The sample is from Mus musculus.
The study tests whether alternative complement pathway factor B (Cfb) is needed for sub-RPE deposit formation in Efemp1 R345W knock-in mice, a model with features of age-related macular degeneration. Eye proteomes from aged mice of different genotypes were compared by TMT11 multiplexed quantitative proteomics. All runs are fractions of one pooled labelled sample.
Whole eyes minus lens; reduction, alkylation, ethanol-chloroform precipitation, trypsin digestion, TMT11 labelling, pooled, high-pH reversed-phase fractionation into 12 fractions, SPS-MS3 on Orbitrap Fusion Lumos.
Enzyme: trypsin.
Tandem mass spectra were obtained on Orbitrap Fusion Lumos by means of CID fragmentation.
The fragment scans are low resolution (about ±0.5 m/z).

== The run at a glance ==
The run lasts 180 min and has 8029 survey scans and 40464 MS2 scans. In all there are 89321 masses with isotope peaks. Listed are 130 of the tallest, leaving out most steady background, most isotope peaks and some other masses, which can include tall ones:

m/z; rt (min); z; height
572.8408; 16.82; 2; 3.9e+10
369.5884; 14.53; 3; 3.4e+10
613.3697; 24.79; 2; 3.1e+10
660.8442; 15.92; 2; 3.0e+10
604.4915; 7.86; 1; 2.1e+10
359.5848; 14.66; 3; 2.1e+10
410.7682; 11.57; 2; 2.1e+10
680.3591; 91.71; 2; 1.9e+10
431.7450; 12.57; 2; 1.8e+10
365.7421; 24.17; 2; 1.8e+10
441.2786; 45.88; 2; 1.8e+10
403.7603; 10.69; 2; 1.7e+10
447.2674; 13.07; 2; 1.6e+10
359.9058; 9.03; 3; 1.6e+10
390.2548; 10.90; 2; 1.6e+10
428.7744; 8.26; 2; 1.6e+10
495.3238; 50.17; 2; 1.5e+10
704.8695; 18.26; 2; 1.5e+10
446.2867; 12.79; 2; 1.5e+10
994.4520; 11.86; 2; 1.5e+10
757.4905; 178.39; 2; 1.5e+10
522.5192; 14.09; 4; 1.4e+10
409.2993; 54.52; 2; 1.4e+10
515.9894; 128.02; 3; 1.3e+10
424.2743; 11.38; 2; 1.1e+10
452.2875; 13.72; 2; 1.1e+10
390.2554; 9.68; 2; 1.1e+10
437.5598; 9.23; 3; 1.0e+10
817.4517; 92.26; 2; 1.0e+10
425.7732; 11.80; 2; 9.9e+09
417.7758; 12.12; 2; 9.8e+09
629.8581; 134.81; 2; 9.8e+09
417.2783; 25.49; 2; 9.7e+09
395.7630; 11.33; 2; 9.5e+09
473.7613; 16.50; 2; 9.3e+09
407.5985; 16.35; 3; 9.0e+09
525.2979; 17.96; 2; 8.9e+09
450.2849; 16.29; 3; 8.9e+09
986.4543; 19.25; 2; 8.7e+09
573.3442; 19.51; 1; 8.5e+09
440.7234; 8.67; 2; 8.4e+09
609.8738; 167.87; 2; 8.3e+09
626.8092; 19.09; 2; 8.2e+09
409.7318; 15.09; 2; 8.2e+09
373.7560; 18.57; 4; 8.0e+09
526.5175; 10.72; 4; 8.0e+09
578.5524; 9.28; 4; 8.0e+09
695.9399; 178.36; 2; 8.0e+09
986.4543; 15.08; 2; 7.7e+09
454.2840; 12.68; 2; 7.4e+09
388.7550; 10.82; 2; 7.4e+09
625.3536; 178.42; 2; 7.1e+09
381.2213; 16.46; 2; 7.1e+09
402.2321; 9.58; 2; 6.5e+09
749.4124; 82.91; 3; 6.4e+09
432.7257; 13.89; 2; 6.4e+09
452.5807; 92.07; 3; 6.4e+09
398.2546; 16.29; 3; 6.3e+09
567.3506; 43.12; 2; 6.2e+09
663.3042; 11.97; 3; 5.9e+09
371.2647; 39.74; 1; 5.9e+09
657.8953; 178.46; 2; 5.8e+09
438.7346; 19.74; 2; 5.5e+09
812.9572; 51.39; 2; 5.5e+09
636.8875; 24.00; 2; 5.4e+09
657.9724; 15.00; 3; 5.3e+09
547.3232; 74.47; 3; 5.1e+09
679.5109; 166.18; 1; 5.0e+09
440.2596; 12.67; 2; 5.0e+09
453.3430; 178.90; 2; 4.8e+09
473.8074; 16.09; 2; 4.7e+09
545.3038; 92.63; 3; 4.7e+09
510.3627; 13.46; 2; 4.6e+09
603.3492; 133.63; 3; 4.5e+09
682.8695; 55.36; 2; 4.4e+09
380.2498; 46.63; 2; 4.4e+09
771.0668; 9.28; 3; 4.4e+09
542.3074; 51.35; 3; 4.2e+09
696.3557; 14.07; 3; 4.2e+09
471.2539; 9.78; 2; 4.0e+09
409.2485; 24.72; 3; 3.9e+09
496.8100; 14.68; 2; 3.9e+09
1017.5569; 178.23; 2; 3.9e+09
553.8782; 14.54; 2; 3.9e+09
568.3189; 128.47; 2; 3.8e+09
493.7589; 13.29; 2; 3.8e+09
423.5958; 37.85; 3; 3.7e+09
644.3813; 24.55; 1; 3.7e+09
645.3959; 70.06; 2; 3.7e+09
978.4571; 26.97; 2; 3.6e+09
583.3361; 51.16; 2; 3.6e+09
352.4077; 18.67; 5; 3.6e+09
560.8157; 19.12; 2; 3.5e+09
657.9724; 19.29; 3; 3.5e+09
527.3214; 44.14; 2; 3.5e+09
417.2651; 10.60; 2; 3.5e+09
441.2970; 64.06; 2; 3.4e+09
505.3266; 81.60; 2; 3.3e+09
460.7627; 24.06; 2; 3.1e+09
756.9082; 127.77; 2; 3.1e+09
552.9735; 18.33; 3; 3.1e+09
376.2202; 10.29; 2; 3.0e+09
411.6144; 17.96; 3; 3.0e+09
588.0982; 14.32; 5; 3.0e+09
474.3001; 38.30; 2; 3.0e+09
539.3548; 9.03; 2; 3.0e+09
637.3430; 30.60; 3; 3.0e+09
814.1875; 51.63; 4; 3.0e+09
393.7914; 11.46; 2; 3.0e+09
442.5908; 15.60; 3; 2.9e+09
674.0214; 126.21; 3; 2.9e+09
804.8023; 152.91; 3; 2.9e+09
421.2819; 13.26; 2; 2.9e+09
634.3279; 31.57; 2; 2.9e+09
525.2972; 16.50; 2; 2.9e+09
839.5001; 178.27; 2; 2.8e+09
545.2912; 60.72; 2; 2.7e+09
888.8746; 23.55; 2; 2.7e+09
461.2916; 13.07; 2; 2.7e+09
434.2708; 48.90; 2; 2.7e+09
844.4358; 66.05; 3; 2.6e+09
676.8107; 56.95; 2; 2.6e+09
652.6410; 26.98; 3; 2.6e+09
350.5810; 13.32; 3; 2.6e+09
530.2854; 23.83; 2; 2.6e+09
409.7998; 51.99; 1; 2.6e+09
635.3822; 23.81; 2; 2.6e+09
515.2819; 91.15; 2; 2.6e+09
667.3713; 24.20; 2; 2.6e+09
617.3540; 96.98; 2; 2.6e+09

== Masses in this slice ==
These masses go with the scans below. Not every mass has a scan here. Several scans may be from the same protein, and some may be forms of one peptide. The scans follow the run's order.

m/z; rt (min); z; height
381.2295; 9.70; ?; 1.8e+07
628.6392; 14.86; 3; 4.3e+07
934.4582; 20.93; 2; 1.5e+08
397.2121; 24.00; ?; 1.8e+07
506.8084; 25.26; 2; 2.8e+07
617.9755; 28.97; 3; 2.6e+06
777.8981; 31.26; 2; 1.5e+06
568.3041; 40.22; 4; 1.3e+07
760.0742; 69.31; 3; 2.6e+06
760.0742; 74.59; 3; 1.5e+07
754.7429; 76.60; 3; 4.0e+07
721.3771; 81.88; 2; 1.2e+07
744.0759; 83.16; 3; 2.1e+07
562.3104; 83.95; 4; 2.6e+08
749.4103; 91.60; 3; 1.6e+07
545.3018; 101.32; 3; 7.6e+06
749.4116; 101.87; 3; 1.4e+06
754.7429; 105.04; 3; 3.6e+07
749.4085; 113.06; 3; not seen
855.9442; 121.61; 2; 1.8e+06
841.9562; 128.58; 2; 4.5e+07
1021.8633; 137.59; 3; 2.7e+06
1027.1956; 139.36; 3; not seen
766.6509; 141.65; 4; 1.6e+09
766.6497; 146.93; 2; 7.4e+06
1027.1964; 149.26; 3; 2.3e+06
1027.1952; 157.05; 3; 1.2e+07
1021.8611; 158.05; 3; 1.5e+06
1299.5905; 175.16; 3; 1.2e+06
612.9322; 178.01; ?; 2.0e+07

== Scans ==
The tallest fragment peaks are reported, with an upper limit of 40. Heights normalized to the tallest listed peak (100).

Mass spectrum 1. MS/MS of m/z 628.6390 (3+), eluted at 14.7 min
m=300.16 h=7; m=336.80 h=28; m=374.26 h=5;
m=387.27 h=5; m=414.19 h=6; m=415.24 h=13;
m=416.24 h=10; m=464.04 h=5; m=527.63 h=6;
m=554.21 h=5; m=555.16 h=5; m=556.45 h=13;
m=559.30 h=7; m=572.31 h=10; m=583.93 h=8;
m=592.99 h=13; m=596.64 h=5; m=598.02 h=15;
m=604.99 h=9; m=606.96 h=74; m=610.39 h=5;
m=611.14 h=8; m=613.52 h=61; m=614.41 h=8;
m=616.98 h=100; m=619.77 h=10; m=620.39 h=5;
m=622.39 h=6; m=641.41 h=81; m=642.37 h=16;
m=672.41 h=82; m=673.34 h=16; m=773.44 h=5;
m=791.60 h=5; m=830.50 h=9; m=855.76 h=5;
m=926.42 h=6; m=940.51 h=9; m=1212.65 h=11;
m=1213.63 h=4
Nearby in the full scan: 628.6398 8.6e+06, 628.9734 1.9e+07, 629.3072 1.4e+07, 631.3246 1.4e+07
Proposed peptide: (tmt)-GEPGAP(ox)GENGTP(ox)GQAGAR
Assignment confidence: 35%
Other contenders: -
Peak labels:
y7²⁺	336.80
y4	374.26
y8²⁺	387.27
b10²⁺	556.45
y6	559.30
b11-H2O²⁺	598.02
b11²⁺	606.96
y13-H2O²⁺	613.52
y13²⁺	622.39
b5	641.41
b5 iso1	642.37
y7	672.41
y7 iso1	673.34
y8	773.44
b15²⁺	791.60
y9	830.50
y10-H2O	926.42
b8	940.51
b11	1212.65
b11 iso1	1213.63

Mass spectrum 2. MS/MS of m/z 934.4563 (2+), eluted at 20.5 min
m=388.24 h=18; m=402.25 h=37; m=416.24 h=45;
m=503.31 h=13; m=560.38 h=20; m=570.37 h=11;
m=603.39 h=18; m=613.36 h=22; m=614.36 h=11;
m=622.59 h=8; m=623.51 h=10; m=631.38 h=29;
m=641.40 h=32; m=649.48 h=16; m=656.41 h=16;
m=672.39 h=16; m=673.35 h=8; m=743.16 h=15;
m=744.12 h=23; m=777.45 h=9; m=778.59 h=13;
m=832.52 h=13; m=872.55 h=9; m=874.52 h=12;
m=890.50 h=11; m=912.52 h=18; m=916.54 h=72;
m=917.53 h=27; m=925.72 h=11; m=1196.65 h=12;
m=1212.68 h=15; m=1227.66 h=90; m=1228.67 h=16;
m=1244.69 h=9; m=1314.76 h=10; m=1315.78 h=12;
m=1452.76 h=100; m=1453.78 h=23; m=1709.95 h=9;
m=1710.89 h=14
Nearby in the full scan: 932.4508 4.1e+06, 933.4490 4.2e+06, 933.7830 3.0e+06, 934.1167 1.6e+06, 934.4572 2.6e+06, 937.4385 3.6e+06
Proposed peptide: (tmt)-GEPGAPGENGTP(ox)GQAGAR
Assignment confidence: 20%
Other contenders: (tmt)-GEPGAP(ox)GENGTPGQAGAR (prob. 15%)
Peak labels under the best match:
a2	388.24
b2	416.24
b4	570.37
a5	613.36
b5-H2O	623.51
b5	641.40
y7	672.39
y7 iso1	673.35
b7-H2O	777.45
precursor-H2O²⁺	925.72
b11	1196.65
y13	1227.66
y13 iso1	1228.67
y16	1452.76
y16 iso1	1453.78

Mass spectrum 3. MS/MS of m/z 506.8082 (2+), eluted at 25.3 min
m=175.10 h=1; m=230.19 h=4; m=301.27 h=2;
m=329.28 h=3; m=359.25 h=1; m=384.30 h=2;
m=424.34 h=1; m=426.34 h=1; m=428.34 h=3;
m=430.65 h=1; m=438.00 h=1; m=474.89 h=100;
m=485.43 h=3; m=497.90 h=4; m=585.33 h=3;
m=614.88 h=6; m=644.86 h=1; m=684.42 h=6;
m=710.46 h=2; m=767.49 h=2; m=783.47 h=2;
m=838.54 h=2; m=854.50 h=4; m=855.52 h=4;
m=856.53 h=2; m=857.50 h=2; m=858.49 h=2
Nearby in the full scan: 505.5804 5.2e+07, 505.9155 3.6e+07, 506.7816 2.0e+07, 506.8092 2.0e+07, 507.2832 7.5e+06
Proposed peptide: (tmt)-VVGPQGAR
Assignment confidence: 90%
Other contenders: -
Peak labels:
y1	175.10
a1	301.27
b1	329.28
b2	428.34
b3	485.43
precursor-H2O²⁺	497.90
y6	585.33
y7	684.42
b5	710.46
b6	767.49
b7	838.54

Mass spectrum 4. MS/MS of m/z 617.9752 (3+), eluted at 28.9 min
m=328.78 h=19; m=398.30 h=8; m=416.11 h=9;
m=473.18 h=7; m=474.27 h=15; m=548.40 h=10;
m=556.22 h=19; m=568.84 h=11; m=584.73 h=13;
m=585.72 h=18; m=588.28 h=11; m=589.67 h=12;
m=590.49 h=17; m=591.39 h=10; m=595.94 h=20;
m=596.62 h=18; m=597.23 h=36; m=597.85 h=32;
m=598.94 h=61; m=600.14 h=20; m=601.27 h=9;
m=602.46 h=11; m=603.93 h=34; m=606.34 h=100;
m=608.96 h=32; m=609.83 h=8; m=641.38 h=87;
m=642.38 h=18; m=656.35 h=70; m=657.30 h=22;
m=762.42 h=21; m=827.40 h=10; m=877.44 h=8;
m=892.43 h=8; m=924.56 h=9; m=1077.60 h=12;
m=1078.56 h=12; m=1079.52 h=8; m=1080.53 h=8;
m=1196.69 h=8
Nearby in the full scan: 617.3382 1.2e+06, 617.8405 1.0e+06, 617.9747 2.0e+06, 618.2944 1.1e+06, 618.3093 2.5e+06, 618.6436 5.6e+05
Proposed peptide: (tmt)-GEPGAPGENGTPGQAGAR
Assignment confidence: 60%
Other contenders: -
Peak labels:
y7²⁺	328.78
b2-H2O or b7²⁺	398.30
b2	416.11
b10²⁺	548.40
b11²⁺	598.94
y13²⁺	606.34
b5	641.38
b5 iso1	642.38
y7	656.35
y7 iso1	657.30
b8	924.56
b10-H2O	1077.60
b11	1196.69

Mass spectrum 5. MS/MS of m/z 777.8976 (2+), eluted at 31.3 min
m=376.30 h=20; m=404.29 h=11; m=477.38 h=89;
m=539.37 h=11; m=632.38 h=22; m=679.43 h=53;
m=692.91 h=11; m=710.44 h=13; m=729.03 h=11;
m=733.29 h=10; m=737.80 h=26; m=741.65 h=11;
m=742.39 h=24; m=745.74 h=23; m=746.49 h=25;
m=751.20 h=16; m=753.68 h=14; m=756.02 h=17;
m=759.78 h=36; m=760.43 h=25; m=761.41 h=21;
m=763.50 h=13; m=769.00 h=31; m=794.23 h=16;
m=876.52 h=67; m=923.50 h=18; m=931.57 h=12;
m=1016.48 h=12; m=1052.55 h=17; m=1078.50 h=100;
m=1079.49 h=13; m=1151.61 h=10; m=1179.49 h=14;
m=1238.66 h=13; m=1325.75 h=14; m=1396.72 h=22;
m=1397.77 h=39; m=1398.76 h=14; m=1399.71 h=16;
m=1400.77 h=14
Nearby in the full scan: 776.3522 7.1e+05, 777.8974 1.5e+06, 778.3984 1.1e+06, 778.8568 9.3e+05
Proposed peptide: (tmt)-SSVEEDSDTK(tmt)
Assignment confidence: 99%
Other contenders: -
Peak labels:
y1 or a2	376.30
b2	404.29
y2	477.38
b4	632.38
y4	679.43
precursor-H2O²⁺	769.00
b6	876.52
y6	923.50
y7	1052.55
b8	1078.50
b8 iso1	1079.49
y8	1151.61
b9	1179.49
y9	1238.66

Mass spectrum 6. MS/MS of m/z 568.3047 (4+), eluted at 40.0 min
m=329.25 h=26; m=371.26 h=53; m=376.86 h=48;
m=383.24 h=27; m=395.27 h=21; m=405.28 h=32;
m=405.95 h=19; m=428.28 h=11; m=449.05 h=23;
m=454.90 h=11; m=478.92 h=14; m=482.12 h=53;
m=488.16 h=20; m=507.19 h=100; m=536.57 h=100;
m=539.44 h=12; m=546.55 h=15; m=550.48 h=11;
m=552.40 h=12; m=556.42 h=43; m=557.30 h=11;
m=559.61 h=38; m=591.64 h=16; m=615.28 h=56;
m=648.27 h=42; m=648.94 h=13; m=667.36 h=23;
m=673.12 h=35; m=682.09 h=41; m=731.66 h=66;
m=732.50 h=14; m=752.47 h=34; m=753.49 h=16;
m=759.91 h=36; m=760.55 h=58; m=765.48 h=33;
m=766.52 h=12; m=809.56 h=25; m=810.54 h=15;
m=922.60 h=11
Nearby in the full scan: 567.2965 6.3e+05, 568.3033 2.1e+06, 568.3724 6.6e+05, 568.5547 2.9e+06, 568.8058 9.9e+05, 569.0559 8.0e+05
Proposed peptide: (tmt)-HGNRGEP(ox)GPAGSVGPVGAVGPR
Assignment confidence: 70%
Other contenders: -
Peak labels:
y3	329.25
y9²⁺	405.28
y4	428.28
b14³⁺	507.19
y6-NH3 or b15³⁺	539.44
y6	556.42
y6 iso1	557.30
b17³⁺	591.64
b18³⁺	615.28
b19³⁺	648.27
b20³⁺	667.36
b12²⁺	682.09
b13²⁺	731.66
y8	752.47
y8 iso1	753.49
b14²⁺	759.91
y9	809.56
y9 iso1	810.54

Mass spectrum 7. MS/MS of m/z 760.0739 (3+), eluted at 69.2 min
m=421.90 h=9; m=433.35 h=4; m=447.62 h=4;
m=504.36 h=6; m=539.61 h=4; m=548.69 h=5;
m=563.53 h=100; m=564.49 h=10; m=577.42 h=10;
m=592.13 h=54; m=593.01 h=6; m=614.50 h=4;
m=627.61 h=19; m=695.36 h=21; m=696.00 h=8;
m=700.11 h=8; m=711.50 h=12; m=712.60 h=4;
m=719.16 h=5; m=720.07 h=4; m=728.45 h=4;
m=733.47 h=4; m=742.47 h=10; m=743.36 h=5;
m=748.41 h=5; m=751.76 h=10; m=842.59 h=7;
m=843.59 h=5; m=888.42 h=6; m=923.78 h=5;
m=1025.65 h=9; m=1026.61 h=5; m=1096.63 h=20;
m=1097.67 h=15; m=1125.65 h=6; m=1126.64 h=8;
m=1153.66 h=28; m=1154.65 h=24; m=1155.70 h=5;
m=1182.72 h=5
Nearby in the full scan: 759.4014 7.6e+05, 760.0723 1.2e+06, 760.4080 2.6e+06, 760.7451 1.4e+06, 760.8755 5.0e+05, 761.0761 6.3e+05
Proposed peptide: (tmt)-TGPP(ox)GP(ox)SGIAGP(ox)P(ox)GPP(ox)GAAGK(tmt)
Assignment confidence: 15%
Other contenders: (tmt)-TGP(ox)P(ox)GPSGIAGP(ox)P(ox)GPP(ox)GAAGK(tmt) (prob. 15%)
Peak labels under the best match:
y7²⁺	421.90
y2	433.35
y3	504.36
y10²⁺	563.53
b11²⁺	577.42
y11²⁺	592.13
y5-H2O	614.50
y12²⁺	627.61
b14²⁺	719.16
y6-NH3	728.45
y7	842.59
b9	1025.65
b9 iso1	1026.61
b10	1096.63
b10 iso1	1097.67
y10	1125.65
b11	1153.66
b11 iso1	1154.65
y11	1182.72

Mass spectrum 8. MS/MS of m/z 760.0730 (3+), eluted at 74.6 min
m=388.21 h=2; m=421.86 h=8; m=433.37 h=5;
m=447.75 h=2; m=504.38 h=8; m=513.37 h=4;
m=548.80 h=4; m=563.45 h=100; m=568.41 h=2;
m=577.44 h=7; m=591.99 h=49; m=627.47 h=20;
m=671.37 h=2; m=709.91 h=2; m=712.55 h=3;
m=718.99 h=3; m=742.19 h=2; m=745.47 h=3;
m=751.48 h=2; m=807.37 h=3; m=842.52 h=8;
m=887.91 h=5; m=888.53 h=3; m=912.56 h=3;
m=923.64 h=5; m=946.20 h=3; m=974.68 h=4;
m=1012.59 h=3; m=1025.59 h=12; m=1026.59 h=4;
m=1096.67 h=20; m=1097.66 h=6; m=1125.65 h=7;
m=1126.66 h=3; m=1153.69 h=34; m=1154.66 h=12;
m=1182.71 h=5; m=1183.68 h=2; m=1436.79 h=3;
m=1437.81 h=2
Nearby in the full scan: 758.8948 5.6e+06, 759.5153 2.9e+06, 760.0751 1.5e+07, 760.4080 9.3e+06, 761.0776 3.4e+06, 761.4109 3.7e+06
Proposed peptide: (tmt)-TGP(ox)P(ox)GPSGIAGP(ox)P(ox)GPP(ox)GAAGK(tmt)
Assignment confidence: 65%
Other contenders: (tmt)-TGPP(ox)GP(ox)SGIAGP(ox)P(ox)GPP(ox)GAAGK(tmt) (prob. 10%)
Peak labels under the best match:
b2	388.21
y7²⁺	421.86
y2	433.37
y3	504.38
b10²⁺	548.80
y10²⁺	563.45
b11-H2O²⁺	568.41
b11²⁺	577.44
y11²⁺	591.99
y12²⁺	627.47
b5	671.37
b14-H2O²⁺	709.91
y14²⁺	712.55
b14²⁺	718.99
y6	745.47
y7	842.52
b18²⁺	887.91
b8	912.56
b19²⁺	923.64
y19²⁺	946.20
y20²⁺	974.68
y9	1012.59
b9	1025.59
b9 iso1	1026.59
b10	1096.67
b10 iso1	1097.66
y10	1125.65
y10 iso1	1126.66
b11	1153.69
b11 iso1	1154.66
y11	1182.71
y11 iso1	1183.68
b14	1436.79
b14 iso1	1437.81

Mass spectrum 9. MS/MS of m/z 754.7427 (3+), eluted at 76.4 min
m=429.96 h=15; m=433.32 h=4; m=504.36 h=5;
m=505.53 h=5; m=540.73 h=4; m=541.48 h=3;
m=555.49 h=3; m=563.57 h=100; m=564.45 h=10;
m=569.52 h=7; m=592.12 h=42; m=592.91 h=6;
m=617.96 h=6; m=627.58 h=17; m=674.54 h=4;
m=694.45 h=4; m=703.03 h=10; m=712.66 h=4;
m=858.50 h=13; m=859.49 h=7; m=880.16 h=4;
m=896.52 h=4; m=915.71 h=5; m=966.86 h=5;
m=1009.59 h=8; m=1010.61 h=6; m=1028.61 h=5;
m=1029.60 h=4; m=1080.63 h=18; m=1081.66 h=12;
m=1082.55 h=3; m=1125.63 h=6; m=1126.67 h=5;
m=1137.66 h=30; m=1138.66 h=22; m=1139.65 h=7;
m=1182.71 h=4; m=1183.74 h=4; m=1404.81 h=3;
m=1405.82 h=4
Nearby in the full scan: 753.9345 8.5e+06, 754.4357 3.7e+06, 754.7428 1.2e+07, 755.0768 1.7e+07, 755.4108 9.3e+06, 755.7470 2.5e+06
Proposed peptide: (tmt)-TGPP(ox)GPSGIAGPP(ox)GP(ox)P(ox)GAAGK(tmt)
Assignment confidence: 60%
Other contenders: -
Peak labels:
y7²⁺	429.96
y2	433.32
y3	504.36
y10²⁺	563.57
b11²⁺	569.52
y11²⁺	592.12
b12²⁺	617.96
y12²⁺	627.58
b13²⁺	674.54
b14²⁺	703.03
y14²⁺	712.66
y7	858.50
y7 iso1	859.49
b18²⁺	880.16
b8	896.52
b9	1009.59
y9	1028.61
y9 iso1	1029.60
b10	1080.63
b10 iso1	1081.66
y10	1125.63
y10 iso1	1126.67
b11	1137.66
b11 iso1	1138.66
y11	1182.71
y11 iso1	1183.74
b14	1404.81

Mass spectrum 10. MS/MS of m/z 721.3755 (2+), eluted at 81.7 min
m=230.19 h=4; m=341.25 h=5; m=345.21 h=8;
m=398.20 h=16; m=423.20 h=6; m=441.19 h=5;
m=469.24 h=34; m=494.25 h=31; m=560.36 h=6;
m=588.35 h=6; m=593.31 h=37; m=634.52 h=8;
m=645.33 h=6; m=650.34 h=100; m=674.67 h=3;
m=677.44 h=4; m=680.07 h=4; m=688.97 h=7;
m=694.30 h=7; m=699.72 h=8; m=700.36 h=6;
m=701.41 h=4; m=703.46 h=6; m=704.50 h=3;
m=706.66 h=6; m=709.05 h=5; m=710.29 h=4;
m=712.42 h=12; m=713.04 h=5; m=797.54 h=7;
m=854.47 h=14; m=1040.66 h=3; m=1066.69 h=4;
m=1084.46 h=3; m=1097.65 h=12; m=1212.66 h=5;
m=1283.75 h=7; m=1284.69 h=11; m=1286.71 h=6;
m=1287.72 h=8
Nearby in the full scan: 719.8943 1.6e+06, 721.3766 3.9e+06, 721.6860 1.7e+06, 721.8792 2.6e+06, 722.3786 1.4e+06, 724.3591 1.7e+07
Proposed peptide: (tmt)-DGWGYGSNK(tmt)
Assignment confidence: 99%
Other contenders: -
Peak labels:
b1	345.21
b3	588.35
y4	634.52
b4	645.33
precursor-H2O²⁺	712.42
y5	797.54
y6	854.47
y7	1040.66
y8	1097.65

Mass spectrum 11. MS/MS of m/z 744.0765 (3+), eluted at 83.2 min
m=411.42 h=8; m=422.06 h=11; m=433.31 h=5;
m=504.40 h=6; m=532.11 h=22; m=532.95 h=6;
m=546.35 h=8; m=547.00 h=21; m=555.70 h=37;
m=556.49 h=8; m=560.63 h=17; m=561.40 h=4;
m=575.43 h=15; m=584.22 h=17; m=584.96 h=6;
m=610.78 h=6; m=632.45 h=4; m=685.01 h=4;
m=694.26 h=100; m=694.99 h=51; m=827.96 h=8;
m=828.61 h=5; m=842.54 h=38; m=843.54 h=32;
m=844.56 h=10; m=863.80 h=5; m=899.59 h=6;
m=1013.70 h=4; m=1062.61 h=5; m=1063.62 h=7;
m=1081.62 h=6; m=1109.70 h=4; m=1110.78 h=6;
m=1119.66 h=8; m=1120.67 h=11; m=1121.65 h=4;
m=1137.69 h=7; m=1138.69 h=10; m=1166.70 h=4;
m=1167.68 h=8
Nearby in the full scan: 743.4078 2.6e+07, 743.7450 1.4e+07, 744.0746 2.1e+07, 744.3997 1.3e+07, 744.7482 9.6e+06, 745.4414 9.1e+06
Proposed peptide: (tmt)-TGPPGPSGIAGPP(ox)GPP(ox)GAAGK(tmt)
Assignment confidence: 35%
Other contenders: -
Peak labels:
y7²⁺	422.06
y2	433.31
y3	504.40
y10²⁺	555.70
y4	575.43
y11²⁺	584.22
y5	632.45
b14²⁺	694.99
b17²⁺	828.61
y7	842.54
y10	1109.70
y11	1166.70

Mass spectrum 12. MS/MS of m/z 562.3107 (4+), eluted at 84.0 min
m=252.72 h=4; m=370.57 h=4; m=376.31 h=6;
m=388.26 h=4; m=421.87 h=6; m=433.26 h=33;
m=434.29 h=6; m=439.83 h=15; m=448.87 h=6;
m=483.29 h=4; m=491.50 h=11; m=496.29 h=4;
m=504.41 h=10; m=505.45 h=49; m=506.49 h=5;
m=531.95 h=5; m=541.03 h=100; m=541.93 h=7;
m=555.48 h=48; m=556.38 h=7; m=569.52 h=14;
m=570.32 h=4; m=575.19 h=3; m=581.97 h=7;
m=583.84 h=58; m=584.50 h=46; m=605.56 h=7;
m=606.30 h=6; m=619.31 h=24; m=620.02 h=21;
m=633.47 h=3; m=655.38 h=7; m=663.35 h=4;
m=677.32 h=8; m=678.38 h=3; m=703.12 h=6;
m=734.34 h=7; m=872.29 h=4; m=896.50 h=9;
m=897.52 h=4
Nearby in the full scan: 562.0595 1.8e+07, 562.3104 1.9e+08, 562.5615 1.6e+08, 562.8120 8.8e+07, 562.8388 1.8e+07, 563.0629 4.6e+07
Proposed peptide: (tmt)-TGPP(ox)GPSGIAGPP(ox)GPP(ox)GAAGK(tmt)
Assignment confidence: 60%
Other contenders: -
Peak labels:
y3²⁺	252.72
y1	376.31
b2	388.26
y7²⁺	421.87
y2	433.26
y2 iso1	434.29
y3	504.41
b9²⁺	505.45
b10²⁺	541.03
y10²⁺	555.48
b11²⁺	569.52
y11²⁺	583.84
y12²⁺	619.31
b5	655.38
b6-H2O	734.34
b8	896.50
b8 iso1	897.52

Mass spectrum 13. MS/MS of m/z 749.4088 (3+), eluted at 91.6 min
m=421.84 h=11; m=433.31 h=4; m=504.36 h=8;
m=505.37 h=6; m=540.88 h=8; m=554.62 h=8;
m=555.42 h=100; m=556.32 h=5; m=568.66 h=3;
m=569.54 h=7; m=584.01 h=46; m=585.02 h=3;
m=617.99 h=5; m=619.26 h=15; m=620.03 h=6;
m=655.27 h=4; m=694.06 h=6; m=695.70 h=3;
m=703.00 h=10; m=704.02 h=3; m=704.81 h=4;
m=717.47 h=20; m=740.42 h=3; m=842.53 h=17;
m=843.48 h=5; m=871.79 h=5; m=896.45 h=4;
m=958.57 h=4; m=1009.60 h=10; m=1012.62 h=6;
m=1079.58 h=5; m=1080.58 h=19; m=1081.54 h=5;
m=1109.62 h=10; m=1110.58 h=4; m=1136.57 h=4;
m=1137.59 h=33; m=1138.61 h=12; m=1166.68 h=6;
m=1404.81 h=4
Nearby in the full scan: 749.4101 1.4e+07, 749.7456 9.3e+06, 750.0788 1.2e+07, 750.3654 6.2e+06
Proposed peptide: (tmt)-TGPP(ox)GPSGIAGPP(ox)GPP(ox)GAAGK(tmt)
Assignment confidence: 65%
Other contenders: -
Peak labels:
y7²⁺	421.84
y2	433.31
y3	504.36
b10²⁺	540.88
y10²⁺	555.42
b11²⁺	569.54
y11²⁺	584.01
b12²⁺	617.99
y12²⁺	619.26
b5	655.27
b14-H2O²⁺	694.06
b14²⁺	703.00
y7	842.53
y7 iso1	843.48
b8	896.45
y20²⁺	958.57
b9	1009.60
y9	1012.62
b10	1080.58
b10 iso1	1081.54
y10	1109.62
y10 iso1	1110.58
b11	1137.59
b11 iso1	1138.61
y11	1166.68
b14	1404.81

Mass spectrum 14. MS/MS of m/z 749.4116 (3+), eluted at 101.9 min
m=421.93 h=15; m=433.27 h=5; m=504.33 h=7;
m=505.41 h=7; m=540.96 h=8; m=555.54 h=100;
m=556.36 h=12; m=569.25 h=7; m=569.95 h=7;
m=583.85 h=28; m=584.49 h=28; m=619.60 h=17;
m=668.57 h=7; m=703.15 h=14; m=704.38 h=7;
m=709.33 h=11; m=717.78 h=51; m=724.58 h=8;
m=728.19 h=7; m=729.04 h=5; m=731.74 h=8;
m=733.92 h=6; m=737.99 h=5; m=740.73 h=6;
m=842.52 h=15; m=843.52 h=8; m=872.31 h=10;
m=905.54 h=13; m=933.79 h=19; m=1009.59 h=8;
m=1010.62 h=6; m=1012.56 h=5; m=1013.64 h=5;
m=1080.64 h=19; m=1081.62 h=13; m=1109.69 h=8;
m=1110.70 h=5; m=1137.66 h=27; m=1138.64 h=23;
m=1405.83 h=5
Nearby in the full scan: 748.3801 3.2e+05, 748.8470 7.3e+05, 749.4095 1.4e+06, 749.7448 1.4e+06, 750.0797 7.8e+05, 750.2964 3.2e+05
Proposed peptide: (tmt)-TGPP(ox)GPSGIAGPP(ox)GPP(ox)GAAGK(tmt)
Assignment confidence: 30%
Other contenders: -
Peak labels:
y7²⁺	421.93
y2	433.27
y3	504.33
b10²⁺	540.96
y10²⁺	555.54
b11²⁺	569.25
y11²⁺	583.85
y12²⁺	619.60
b14²⁺	703.15
y7	842.52
y7 iso1	843.52
b18²⁺	872.31
b9	1009.59
b9 iso1	1010.62
y9	1012.56
b10	1080.64
b10 iso1	1081.62
y10	1109.69
y10 iso1	1110.70
b11	1137.66
b11 iso1	1138.64

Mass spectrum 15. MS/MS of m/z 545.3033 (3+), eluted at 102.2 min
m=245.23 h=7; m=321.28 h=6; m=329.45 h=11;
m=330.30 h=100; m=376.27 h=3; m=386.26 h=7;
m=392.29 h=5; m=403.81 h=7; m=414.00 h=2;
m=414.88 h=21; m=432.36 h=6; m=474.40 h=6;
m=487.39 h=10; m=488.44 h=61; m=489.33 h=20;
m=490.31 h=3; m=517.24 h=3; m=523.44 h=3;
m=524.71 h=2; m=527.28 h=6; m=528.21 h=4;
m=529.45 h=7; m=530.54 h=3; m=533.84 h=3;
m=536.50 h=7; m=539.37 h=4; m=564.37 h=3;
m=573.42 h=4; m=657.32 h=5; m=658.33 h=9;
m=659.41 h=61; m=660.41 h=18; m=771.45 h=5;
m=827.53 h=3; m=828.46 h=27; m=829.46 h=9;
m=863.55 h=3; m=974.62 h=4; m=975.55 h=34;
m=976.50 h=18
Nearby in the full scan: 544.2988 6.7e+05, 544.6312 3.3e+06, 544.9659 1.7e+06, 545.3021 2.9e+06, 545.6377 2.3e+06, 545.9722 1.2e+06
Proposed peptide: (tmt)-GEAGNIGFP(ox)GP(ox)K(tmt)
Assignment confidence: 75%
Other contenders: -
Peak labels:
y2²⁺	245.23
y4²⁺	330.30
y1	376.27
b6²⁺	386.26
y5²⁺	403.81
b7²⁺	414.88
y6²⁺	432.36
b3	487.39
b8²⁺	488.44
b10-H2O²⁺	564.37
b10²⁺	573.42
b5	658.33
y4	659.41
y4 iso1	660.41
b6	771.45
b7	828.46
b7 iso1	829.46
y6	863.55
b8	975.55

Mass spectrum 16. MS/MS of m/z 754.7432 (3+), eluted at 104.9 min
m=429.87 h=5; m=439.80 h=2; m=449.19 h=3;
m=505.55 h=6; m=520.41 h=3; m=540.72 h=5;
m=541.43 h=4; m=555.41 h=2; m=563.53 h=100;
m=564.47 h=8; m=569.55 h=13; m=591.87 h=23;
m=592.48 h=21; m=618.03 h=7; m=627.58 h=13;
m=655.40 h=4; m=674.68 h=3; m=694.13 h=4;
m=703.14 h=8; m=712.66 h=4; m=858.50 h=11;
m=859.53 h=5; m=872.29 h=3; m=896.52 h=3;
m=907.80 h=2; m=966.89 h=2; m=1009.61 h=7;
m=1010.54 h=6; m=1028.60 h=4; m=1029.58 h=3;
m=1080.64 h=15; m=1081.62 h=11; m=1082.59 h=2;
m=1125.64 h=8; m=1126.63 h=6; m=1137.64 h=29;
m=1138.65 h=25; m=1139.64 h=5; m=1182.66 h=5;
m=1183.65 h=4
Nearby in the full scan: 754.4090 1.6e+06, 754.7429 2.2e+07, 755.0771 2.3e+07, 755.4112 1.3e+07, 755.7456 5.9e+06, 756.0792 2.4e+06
Proposed peptide: not identified

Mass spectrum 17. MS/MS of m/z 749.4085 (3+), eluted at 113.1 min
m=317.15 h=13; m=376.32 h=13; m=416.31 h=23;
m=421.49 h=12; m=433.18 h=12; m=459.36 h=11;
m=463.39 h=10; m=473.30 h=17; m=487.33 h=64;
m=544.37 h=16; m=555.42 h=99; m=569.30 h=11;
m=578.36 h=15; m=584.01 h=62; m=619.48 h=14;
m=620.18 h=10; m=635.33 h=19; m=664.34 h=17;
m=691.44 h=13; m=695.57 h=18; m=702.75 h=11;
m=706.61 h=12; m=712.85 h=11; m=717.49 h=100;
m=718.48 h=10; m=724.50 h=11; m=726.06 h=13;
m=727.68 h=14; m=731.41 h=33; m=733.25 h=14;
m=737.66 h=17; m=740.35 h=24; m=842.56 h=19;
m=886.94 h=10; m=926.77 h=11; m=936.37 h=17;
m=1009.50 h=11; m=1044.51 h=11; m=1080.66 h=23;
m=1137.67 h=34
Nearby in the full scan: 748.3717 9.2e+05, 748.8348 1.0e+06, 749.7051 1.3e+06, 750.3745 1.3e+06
Proposed peptide: (tmt)-TGPP(ox)GPSGIAGPP(ox)GPP(ox)GAAGK(tmt)
Assignment confidence: 30%
Other contenders: -
Peak labels:
y1	376.32
y2-NH3	416.31
y2	433.18
y3-NH3	487.33
y10²⁺	555.42
b11²⁺	569.30
y11²⁺	584.01
y12²⁺	619.48
a6	724.50
y7	842.56
b20²⁺	936.37
b9	1009.50
b10	1080.66
b11	1137.67

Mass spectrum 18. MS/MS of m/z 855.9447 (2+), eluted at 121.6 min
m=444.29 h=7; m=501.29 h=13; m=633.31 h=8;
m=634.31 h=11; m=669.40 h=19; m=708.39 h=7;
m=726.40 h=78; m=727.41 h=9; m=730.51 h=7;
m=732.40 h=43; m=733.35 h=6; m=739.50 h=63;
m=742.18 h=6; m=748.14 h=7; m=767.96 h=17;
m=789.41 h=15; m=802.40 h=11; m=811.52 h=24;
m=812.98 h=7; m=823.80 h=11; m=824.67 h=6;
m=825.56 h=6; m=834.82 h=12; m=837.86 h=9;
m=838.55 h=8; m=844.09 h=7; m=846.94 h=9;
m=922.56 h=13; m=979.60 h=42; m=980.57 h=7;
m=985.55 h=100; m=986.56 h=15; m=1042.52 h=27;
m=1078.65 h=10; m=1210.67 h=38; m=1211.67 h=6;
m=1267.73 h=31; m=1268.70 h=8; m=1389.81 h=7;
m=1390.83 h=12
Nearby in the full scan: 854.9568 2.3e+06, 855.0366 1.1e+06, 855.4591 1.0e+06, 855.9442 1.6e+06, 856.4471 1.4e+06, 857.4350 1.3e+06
Proposed peptide: (tmt)-GSDGSVGPVGPAGPIGSA
Assignment confidence: 90%
Other contenders: -
Peak labels:
y5	444.29
y6	501.29
b5	633.31
y8	669.40
y9-H2O	708.39
y9	726.40
y9 iso1	727.41
b6	732.40
b6 iso1	733.35
b7	789.41
y10	825.56
precursor-H2O²⁺	846.94
y11	922.56
y12	979.60
y12 iso1	980.57
b9	985.55
b9 iso1	986.56
b10	1042.52
y13	1078.65
b12	1210.67
b12 iso1	1211.67
b13	1267.73
b13 iso1	1268.70

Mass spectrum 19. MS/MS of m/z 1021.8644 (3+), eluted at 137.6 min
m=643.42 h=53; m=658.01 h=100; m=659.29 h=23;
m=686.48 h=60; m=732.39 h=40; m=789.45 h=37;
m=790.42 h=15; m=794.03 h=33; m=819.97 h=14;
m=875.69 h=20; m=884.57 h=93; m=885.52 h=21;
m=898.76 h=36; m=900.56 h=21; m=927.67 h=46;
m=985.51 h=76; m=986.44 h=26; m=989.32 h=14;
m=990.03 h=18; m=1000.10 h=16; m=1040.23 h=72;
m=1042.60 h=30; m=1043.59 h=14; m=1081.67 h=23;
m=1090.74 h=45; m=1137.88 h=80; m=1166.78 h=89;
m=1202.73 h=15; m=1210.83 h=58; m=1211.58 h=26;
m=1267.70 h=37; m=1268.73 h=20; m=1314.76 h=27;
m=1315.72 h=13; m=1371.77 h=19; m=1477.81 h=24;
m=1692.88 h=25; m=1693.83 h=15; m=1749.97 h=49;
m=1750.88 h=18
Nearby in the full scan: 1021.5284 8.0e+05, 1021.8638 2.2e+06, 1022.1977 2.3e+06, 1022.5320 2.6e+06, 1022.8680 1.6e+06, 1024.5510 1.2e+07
Proposed peptide: (tmt)-GSDGSVGPVGPAGPIGSAGP(ox)P(ox)GFP(ox)GAP(ox)GPK(tmt)
Assignment confidence: 35%
Other contenders: -
Peak labels:
y4	643.42
y11²⁺	658.01
y12²⁺	686.48
b6	732.39
b7	789.45
b7 iso1	790.42
y15²⁺	794.03
b19²⁺	875.69
y7	884.57
y7 iso1	885.52
y17²⁺	898.76
y18²⁺	927.67
b9	985.51
b9 iso1	986.44
y21²⁺	1040.23
b10	1042.60
b10 iso1	1043.59
b23-H2O²⁺	1081.67
b23²⁺	1090.74
y23²⁺ or b24-H2O²⁺	1137.88
y24²⁺	1166.78
b12 or b26²⁺	1210.83
b13 or b27²⁺	1267.70
y11	1314.76
y11 iso1	1315.72
y12	1371.77
b15	1477.81
b18	1692.88
b18 iso1	1693.83
b19	1749.97
b19 iso1	1750.88

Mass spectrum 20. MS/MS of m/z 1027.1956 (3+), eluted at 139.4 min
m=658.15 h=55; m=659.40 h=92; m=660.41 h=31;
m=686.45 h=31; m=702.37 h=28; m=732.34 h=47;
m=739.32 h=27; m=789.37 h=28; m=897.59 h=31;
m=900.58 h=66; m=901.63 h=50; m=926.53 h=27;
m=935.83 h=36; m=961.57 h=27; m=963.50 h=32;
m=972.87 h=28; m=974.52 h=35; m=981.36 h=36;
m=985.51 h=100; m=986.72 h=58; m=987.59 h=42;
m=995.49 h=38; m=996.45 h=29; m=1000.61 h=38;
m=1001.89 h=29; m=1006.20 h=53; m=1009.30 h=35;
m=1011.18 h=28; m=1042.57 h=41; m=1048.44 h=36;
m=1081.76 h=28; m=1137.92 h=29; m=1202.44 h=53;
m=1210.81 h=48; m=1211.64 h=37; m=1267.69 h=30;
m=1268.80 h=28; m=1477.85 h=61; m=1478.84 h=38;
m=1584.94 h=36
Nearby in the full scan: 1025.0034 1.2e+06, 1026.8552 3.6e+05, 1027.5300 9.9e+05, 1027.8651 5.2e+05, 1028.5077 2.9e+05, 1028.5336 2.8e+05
Proposed peptide: (tmt)-GSDGSVGPVGPAGP(ox)IGSAGPP(ox)GFP(ox)GAP(ox)GP(ox)K(tmt)
Assignment confidence: 20%
Other contenders: (tmt)-GSDGSVGPVGP(ox)AGPIGSAGPP(ox)GFP(ox)GAP(ox)GP(ox)K(tmt) (prob. 10%)
Peak labels under the best match:
y4	659.40
y4 iso1	660.41
y12²⁺	686.45
b6	732.34
b7	789.37
y7	900.58
y18-H2O²⁺	926.53
y18²⁺	935.83
b9	985.51
b10	1042.57
y21²⁺	1048.44
b23-H2O²⁺	1081.76
b24-H2O²⁺ or y23-NH3²⁺	1137.92

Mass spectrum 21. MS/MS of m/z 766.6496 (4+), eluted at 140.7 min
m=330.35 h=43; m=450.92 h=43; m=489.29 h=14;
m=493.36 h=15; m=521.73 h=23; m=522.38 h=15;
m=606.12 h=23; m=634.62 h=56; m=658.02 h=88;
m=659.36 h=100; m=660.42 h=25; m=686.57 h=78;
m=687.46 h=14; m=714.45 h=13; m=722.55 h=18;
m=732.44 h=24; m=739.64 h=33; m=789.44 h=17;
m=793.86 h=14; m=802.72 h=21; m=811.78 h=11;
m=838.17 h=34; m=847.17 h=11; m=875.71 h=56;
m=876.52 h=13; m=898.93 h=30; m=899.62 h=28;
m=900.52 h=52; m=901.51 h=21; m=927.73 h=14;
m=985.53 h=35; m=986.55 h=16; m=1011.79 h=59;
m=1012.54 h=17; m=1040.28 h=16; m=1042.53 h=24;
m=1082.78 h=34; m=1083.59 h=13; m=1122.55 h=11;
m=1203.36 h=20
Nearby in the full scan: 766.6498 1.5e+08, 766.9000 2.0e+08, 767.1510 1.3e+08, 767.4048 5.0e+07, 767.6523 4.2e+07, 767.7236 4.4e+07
Proposed peptide: (tmt)-GSDGSVGPVGPAGPIGSAGPP(ox)GFP(ox)GAP(ox)GP(ox)K(tmt)
Assignment confidence: 35%
Other contenders: -
Peak labels:
y4²⁺	330.35
y7²⁺	450.92
y2 or b3	489.29
y11²⁺	658.02
y4	659.36
y4 iso1	660.42
y12²⁺	686.57
b6-H2O	714.45
b6	732.44
b15²⁺	739.64
b7	789.44
y15²⁺	793.86
b17²⁺	811.78
b18-H2O²⁺	838.17
b18²⁺	847.17
b19²⁺	875.71
y17²⁺	898.93
y7	900.52
y7 iso1	901.51
y18²⁺	927.73
b9	985.53
b9 iso1	986.55
y20²⁺	1011.79
y21²⁺	1040.28
b10	1042.53
b23²⁺	1082.78
b26²⁺	1203.36

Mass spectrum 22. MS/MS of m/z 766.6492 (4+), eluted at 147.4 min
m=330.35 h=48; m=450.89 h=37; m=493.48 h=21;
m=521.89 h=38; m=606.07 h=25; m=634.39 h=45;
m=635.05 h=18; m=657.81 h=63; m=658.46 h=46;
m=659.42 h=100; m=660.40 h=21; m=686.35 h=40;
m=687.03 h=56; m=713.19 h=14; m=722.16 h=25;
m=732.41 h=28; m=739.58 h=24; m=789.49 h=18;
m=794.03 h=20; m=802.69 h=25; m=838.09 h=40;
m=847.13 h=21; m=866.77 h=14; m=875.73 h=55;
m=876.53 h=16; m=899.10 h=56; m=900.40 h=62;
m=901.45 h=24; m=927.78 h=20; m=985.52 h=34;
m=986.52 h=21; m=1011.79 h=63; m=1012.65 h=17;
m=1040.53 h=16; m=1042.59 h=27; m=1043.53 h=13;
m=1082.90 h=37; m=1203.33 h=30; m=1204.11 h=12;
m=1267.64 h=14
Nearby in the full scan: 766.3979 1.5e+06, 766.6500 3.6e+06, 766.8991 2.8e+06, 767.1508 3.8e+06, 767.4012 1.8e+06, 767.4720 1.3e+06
Proposed peptide: (tmt)-GSDGSVGPVGPAGPIGSAGPP(ox)GFP(ox)GAP(ox)GP(ox)K(tmt)
Assignment confidence: 35%
Other contenders: -
Peak labels:
y4²⁺	330.35
y7²⁺	450.89
b9²⁺	493.48
b12²⁺	606.07
y11²⁺	657.81
y4	659.42
y4 iso1	660.40
y12²⁺	686.35
y13²⁺	722.16
b6	732.41
b15²⁺	739.58
b7	789.49
y15²⁺	794.03
b17-H2O²⁺	802.69
b18-H2O²⁺	838.09
b18²⁺	847.13
b19²⁺	875.73
y17²⁺	899.10
y7	900.40
y7 iso1	901.45
y18²⁺	927.78
b9	985.52
b9 iso1	986.52
y20²⁺	1011.79
y21²⁺	1040.53
b10	1042.59
b10 iso1	1043.53
b23²⁺	1082.90
b26²⁺	1203.33
b13	1267.64

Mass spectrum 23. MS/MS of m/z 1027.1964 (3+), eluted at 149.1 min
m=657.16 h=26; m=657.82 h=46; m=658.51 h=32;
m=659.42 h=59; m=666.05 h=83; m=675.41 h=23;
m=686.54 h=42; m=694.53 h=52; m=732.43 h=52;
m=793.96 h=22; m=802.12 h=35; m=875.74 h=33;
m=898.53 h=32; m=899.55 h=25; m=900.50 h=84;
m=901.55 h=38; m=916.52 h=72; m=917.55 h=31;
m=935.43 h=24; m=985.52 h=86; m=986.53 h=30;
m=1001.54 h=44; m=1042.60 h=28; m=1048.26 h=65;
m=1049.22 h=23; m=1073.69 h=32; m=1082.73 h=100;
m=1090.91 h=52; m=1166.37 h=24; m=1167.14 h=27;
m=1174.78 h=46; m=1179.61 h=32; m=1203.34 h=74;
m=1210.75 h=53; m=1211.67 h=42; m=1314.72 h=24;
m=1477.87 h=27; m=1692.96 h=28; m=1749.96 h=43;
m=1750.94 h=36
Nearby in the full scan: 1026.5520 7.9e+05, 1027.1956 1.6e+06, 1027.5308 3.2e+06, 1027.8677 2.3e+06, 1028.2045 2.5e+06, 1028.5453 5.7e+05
Proposed peptide: (tmt)-GSDGSVGPVGPAGPIGSAGP(ox)P(ox)GFP(ox)GAP(ox)GP(ox)K(tmt)
Assignment confidence: 15%
Other contenders: (tmt)-GSDGSVGPVGPAGP(ox)IGSAGPP(ox)GFP(ox)GAP(ox)GP(ox)K(tmt) (prob. 10%); (tmt)-GSDGSVGPVGP(ox)AGPIGSAGPP(ox)GFP(ox)GAP(ox)GP(ox)K(tmt) (prob. 10%)
Peak labels under the best match:
y4	659.42
y11²⁺	666.05
y12²⁺	694.53
b6	732.43
y15²⁺	802.12
b19²⁺	875.74
y7	900.50
y7 iso1	901.55
y18²⁺	935.43
b9	985.52
b9 iso1	986.53
b10	1042.60
y21²⁺	1048.26
b23²⁺	1090.91
y24²⁺	1174.78
b12	1210.75
b12 iso1	1211.67
b15	1477.87
b18	1692.96
b19	1749.96
b19 iso1	1750.94

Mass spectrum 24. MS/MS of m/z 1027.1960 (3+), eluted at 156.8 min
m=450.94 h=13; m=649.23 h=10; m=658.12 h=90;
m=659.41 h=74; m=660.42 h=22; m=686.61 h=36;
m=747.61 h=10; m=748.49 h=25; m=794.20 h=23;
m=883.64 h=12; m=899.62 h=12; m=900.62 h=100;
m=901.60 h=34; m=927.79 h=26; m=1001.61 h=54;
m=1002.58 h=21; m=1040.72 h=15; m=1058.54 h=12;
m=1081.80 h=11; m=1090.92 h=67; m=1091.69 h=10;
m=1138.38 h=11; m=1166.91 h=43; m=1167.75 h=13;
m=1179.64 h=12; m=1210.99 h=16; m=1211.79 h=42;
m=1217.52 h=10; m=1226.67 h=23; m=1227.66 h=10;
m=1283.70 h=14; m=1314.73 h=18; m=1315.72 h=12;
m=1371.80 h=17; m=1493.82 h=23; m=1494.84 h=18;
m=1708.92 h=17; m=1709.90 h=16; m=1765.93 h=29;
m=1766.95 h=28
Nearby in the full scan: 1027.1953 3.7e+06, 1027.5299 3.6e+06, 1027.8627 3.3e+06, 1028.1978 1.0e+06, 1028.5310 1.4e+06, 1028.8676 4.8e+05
Proposed peptide: unknown

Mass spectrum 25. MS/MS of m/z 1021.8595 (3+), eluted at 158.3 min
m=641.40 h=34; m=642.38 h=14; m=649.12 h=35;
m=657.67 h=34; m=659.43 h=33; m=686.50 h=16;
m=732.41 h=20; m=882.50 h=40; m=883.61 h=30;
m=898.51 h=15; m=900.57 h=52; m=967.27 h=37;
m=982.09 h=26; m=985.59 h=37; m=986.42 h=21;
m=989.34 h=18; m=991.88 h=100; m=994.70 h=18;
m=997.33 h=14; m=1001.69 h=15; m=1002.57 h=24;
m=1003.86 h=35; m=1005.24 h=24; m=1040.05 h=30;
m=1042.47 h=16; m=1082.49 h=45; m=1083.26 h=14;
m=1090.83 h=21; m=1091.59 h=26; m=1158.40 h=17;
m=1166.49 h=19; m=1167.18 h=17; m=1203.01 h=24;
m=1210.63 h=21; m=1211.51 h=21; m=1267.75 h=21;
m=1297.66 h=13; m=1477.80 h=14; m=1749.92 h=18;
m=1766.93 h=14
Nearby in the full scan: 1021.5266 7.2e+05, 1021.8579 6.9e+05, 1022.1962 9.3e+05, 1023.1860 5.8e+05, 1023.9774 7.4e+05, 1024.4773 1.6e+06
Proposed peptide: (tmt)-GSDGSVGPVGPAGPIGSAGPP(ox)GFP(ox)GAP(ox)GP(ox)K(tmt)
Assignment confidence: 35%
Other contenders: -
Peak labels:
y4-H2O	641.40
y4	659.43
y12²⁺	686.50
b6	732.41
y7-H2O	882.50
y7	900.57
b9	985.59
b9 iso1	986.42
y20-H2O²⁺	1002.57
y21²⁺	1040.05
b10	1042.47
b23²⁺	1082.49
y24²⁺	1166.49
b26²⁺	1203.01
b12	1210.63
b13	1267.75
y11-NH3	1297.66
b15	1477.80
b19	1749.92

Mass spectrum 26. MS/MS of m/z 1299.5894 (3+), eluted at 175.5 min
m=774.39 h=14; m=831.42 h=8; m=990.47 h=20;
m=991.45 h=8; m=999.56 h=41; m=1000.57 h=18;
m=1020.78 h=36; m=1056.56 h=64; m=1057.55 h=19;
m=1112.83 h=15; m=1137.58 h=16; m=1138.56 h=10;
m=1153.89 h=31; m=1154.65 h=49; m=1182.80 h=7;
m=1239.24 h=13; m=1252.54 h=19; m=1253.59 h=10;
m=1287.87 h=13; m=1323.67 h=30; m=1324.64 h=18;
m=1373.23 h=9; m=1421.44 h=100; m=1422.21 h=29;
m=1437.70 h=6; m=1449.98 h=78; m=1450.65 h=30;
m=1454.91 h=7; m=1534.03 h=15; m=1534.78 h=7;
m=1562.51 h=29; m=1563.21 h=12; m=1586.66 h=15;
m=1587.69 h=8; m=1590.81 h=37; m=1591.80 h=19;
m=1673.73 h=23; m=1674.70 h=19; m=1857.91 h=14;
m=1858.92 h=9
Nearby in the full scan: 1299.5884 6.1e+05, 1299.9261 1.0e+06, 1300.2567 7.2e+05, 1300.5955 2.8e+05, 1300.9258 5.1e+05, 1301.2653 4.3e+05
Proposed peptide: (tmt)-GSQGSQGPAGPP(ox)GPP(ox)GPP(ox)GPP(ox)GVSGGGYDFGFEGDFYR
Assignment confidence: 25%
Other contenders: -
Peak labels:
b6	774.39
b7	831.42
y8	990.47
y8 iso1	991.45
b9	999.56
b9 iso1	1000.57
y19²⁺	1020.78
b10	1056.56
b10 iso1	1057.55
b23²⁺	1112.83
y9	1137.58
y9 iso1	1138.56
y22²⁺	1153.89
y23²⁺	1182.80
y24²⁺	1239.24
y10	1252.54
y10 iso1	1253.59
y25²⁺	1287.87
b13	1323.67
b13 iso1	1324.64
y28²⁺	1421.44
y29²⁺	1449.98
y31²⁺	1534.03
y32²⁺	1562.51
y14	1586.66
y14 iso1	1587.69
b16	1590.81
b16 iso1	1591.80
y15	1673.73
y15 iso1	1674.70
b19	1857.91
b19 iso1	1858.92

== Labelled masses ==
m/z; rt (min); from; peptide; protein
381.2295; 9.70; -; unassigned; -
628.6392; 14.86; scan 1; (tmt)-GEPGAP(ox)GENGTP(ox)GQAGAR (only a guess); Col1a2, if the peptide is right
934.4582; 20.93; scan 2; (tmt)-GEPGAPGENGTP(ox)GQAGAR (only a guess); Col1a2, if the peptide is right
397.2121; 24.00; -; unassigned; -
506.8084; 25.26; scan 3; (tmt)-VVGPQGAR; Col1a2
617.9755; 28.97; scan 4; (tmt)-GEPGAPGENGTPGQAGAR (uncertain); Col1a2, if the peptide is right
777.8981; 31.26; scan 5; (tmt)-SSVEEDSDTK(tmt); Safb
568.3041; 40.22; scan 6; (tmt)-HGNRGEP(ox)GPAGSVGPVGAVGPR (uncertain); Col1a2, if the peptide is right
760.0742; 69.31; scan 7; (tmt)-TGPP(ox)GP(ox)SGIAGP(ox)P(ox)GPP(ox)GAAGK(tmt) (only a guess); Col1a2, if the peptide is right
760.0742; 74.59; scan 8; (tmt)-TGP(ox)P(ox)GPSGIAGP(ox)P(ox)GPP(ox)GAAGK(tmt) (uncertain); Col1a2, if the peptide is right
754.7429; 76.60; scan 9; (tmt)-TGPP(ox)GPSGIAGPP(ox)GP(ox)P(ox)GAAGK(tmt) (uncertain); Col1a2, if the peptide is right
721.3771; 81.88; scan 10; (tmt)-DGWGYGSNK(tmt); Safb
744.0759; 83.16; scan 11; (tmt)-TGPPGPSGIAGPP(ox)GPP(ox)GAAGK(tmt) (only a guess); Col1a2, if the peptide is right
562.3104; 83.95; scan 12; (tmt)-TGPP(ox)GPSGIAGPP(ox)GPP(ox)GAAGK(tmt) (uncertain); Col1a2, if the peptide is right
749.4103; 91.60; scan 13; (tmt)-TGPP(ox)GPSGIAGPP(ox)GPP(ox)GAAGK(tmt) (uncertain); Col1a2, if the peptide is right
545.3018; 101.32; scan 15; (tmt)-GEAGNIGFP(ox)GP(ox)K(tmt) (uncertain); Col1a2, if the peptide is right
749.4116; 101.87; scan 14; (tmt)-TGPP(ox)GPSGIAGPP(ox)GPP(ox)GAAGK(tmt) (only a guess); Col1a2, if the peptide is right
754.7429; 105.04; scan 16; unassigned; -
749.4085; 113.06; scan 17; (tmt)-TGPP(ox)GPSGIAGPP(ox)GPP(ox)GAAGK(tmt) (only a guess); Col1a2, if the peptide is right
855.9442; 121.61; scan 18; (tmt)-GSDGSVGPVGPAGPIGSA; Col1a2
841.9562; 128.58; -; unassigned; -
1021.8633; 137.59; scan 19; (tmt)-GSDGSVGPVGPAGPIGSAGP(ox)P(ox)GFP(ox)GAP(ox)GPK(tmt) (only a guess); Col1a2, if the peptide is right
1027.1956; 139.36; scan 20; (tmt)-GSDGSVGPVGPAGP(ox)IGSAGPP(ox)GFP(ox)GAP(ox)GP(ox)K(tmt) (only a guess); Col1a2, if the peptide is right
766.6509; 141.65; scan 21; (tmt)-GSDGSVGPVGPAGPIGSAGPP(ox)GFP(ox)GAP(ox)GP(ox)K(tmt) (only a guess); Col1a2, if the peptide is right
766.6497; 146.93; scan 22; (tmt)-GSDGSVGPVGPAGPIGSAGPP(ox)GFP(ox)GAP(ox)GP(ox)K(tmt) (only a guess); Col1a2, if the peptide is right
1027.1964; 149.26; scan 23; (tmt)-GSDGSVGPVGPAGPIGSAGP(ox)P(ox)GFP(ox)GAP(ox)GP(ox)K(tmt) (only a guess); Col1a2, if the peptide is right
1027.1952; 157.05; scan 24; unassigned; -
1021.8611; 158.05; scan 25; (tmt)-GSDGSVGPVGPAGPIGSAGPP(ox)GFP(ox)GAP(ox)GP(ox)K(tmt) (only a guess); Col1a2, if the peptide is right
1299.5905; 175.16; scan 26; (tmt)-GSQGSQGPAGPP(ox)GPP(ox)GPP(ox)GPP(ox)GVSGGGYDFGFEGDFYR (only a guess); Col1a2, if the peptide is right
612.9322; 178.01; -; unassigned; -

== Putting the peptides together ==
- Scans 3 and 18: 2 peptides of Collagen alpha-2(I) chain (Col1a2, Q01149). These scans cover residues 164-171 and 241-258 of its 1372 residues. Scans 1, 2, 4, 6, 7, 8, 9, 11, 12, 13, 14, 15, 17, 19, 20, 21, 22, 23, 25 and 26 may belong here too.
- Scans 5 and 10: 2 peptides of Scaffold attachment factor B1 (Safb, D3YXK2). These scans cover residues 405-414 and 818-826 of its 937 residues.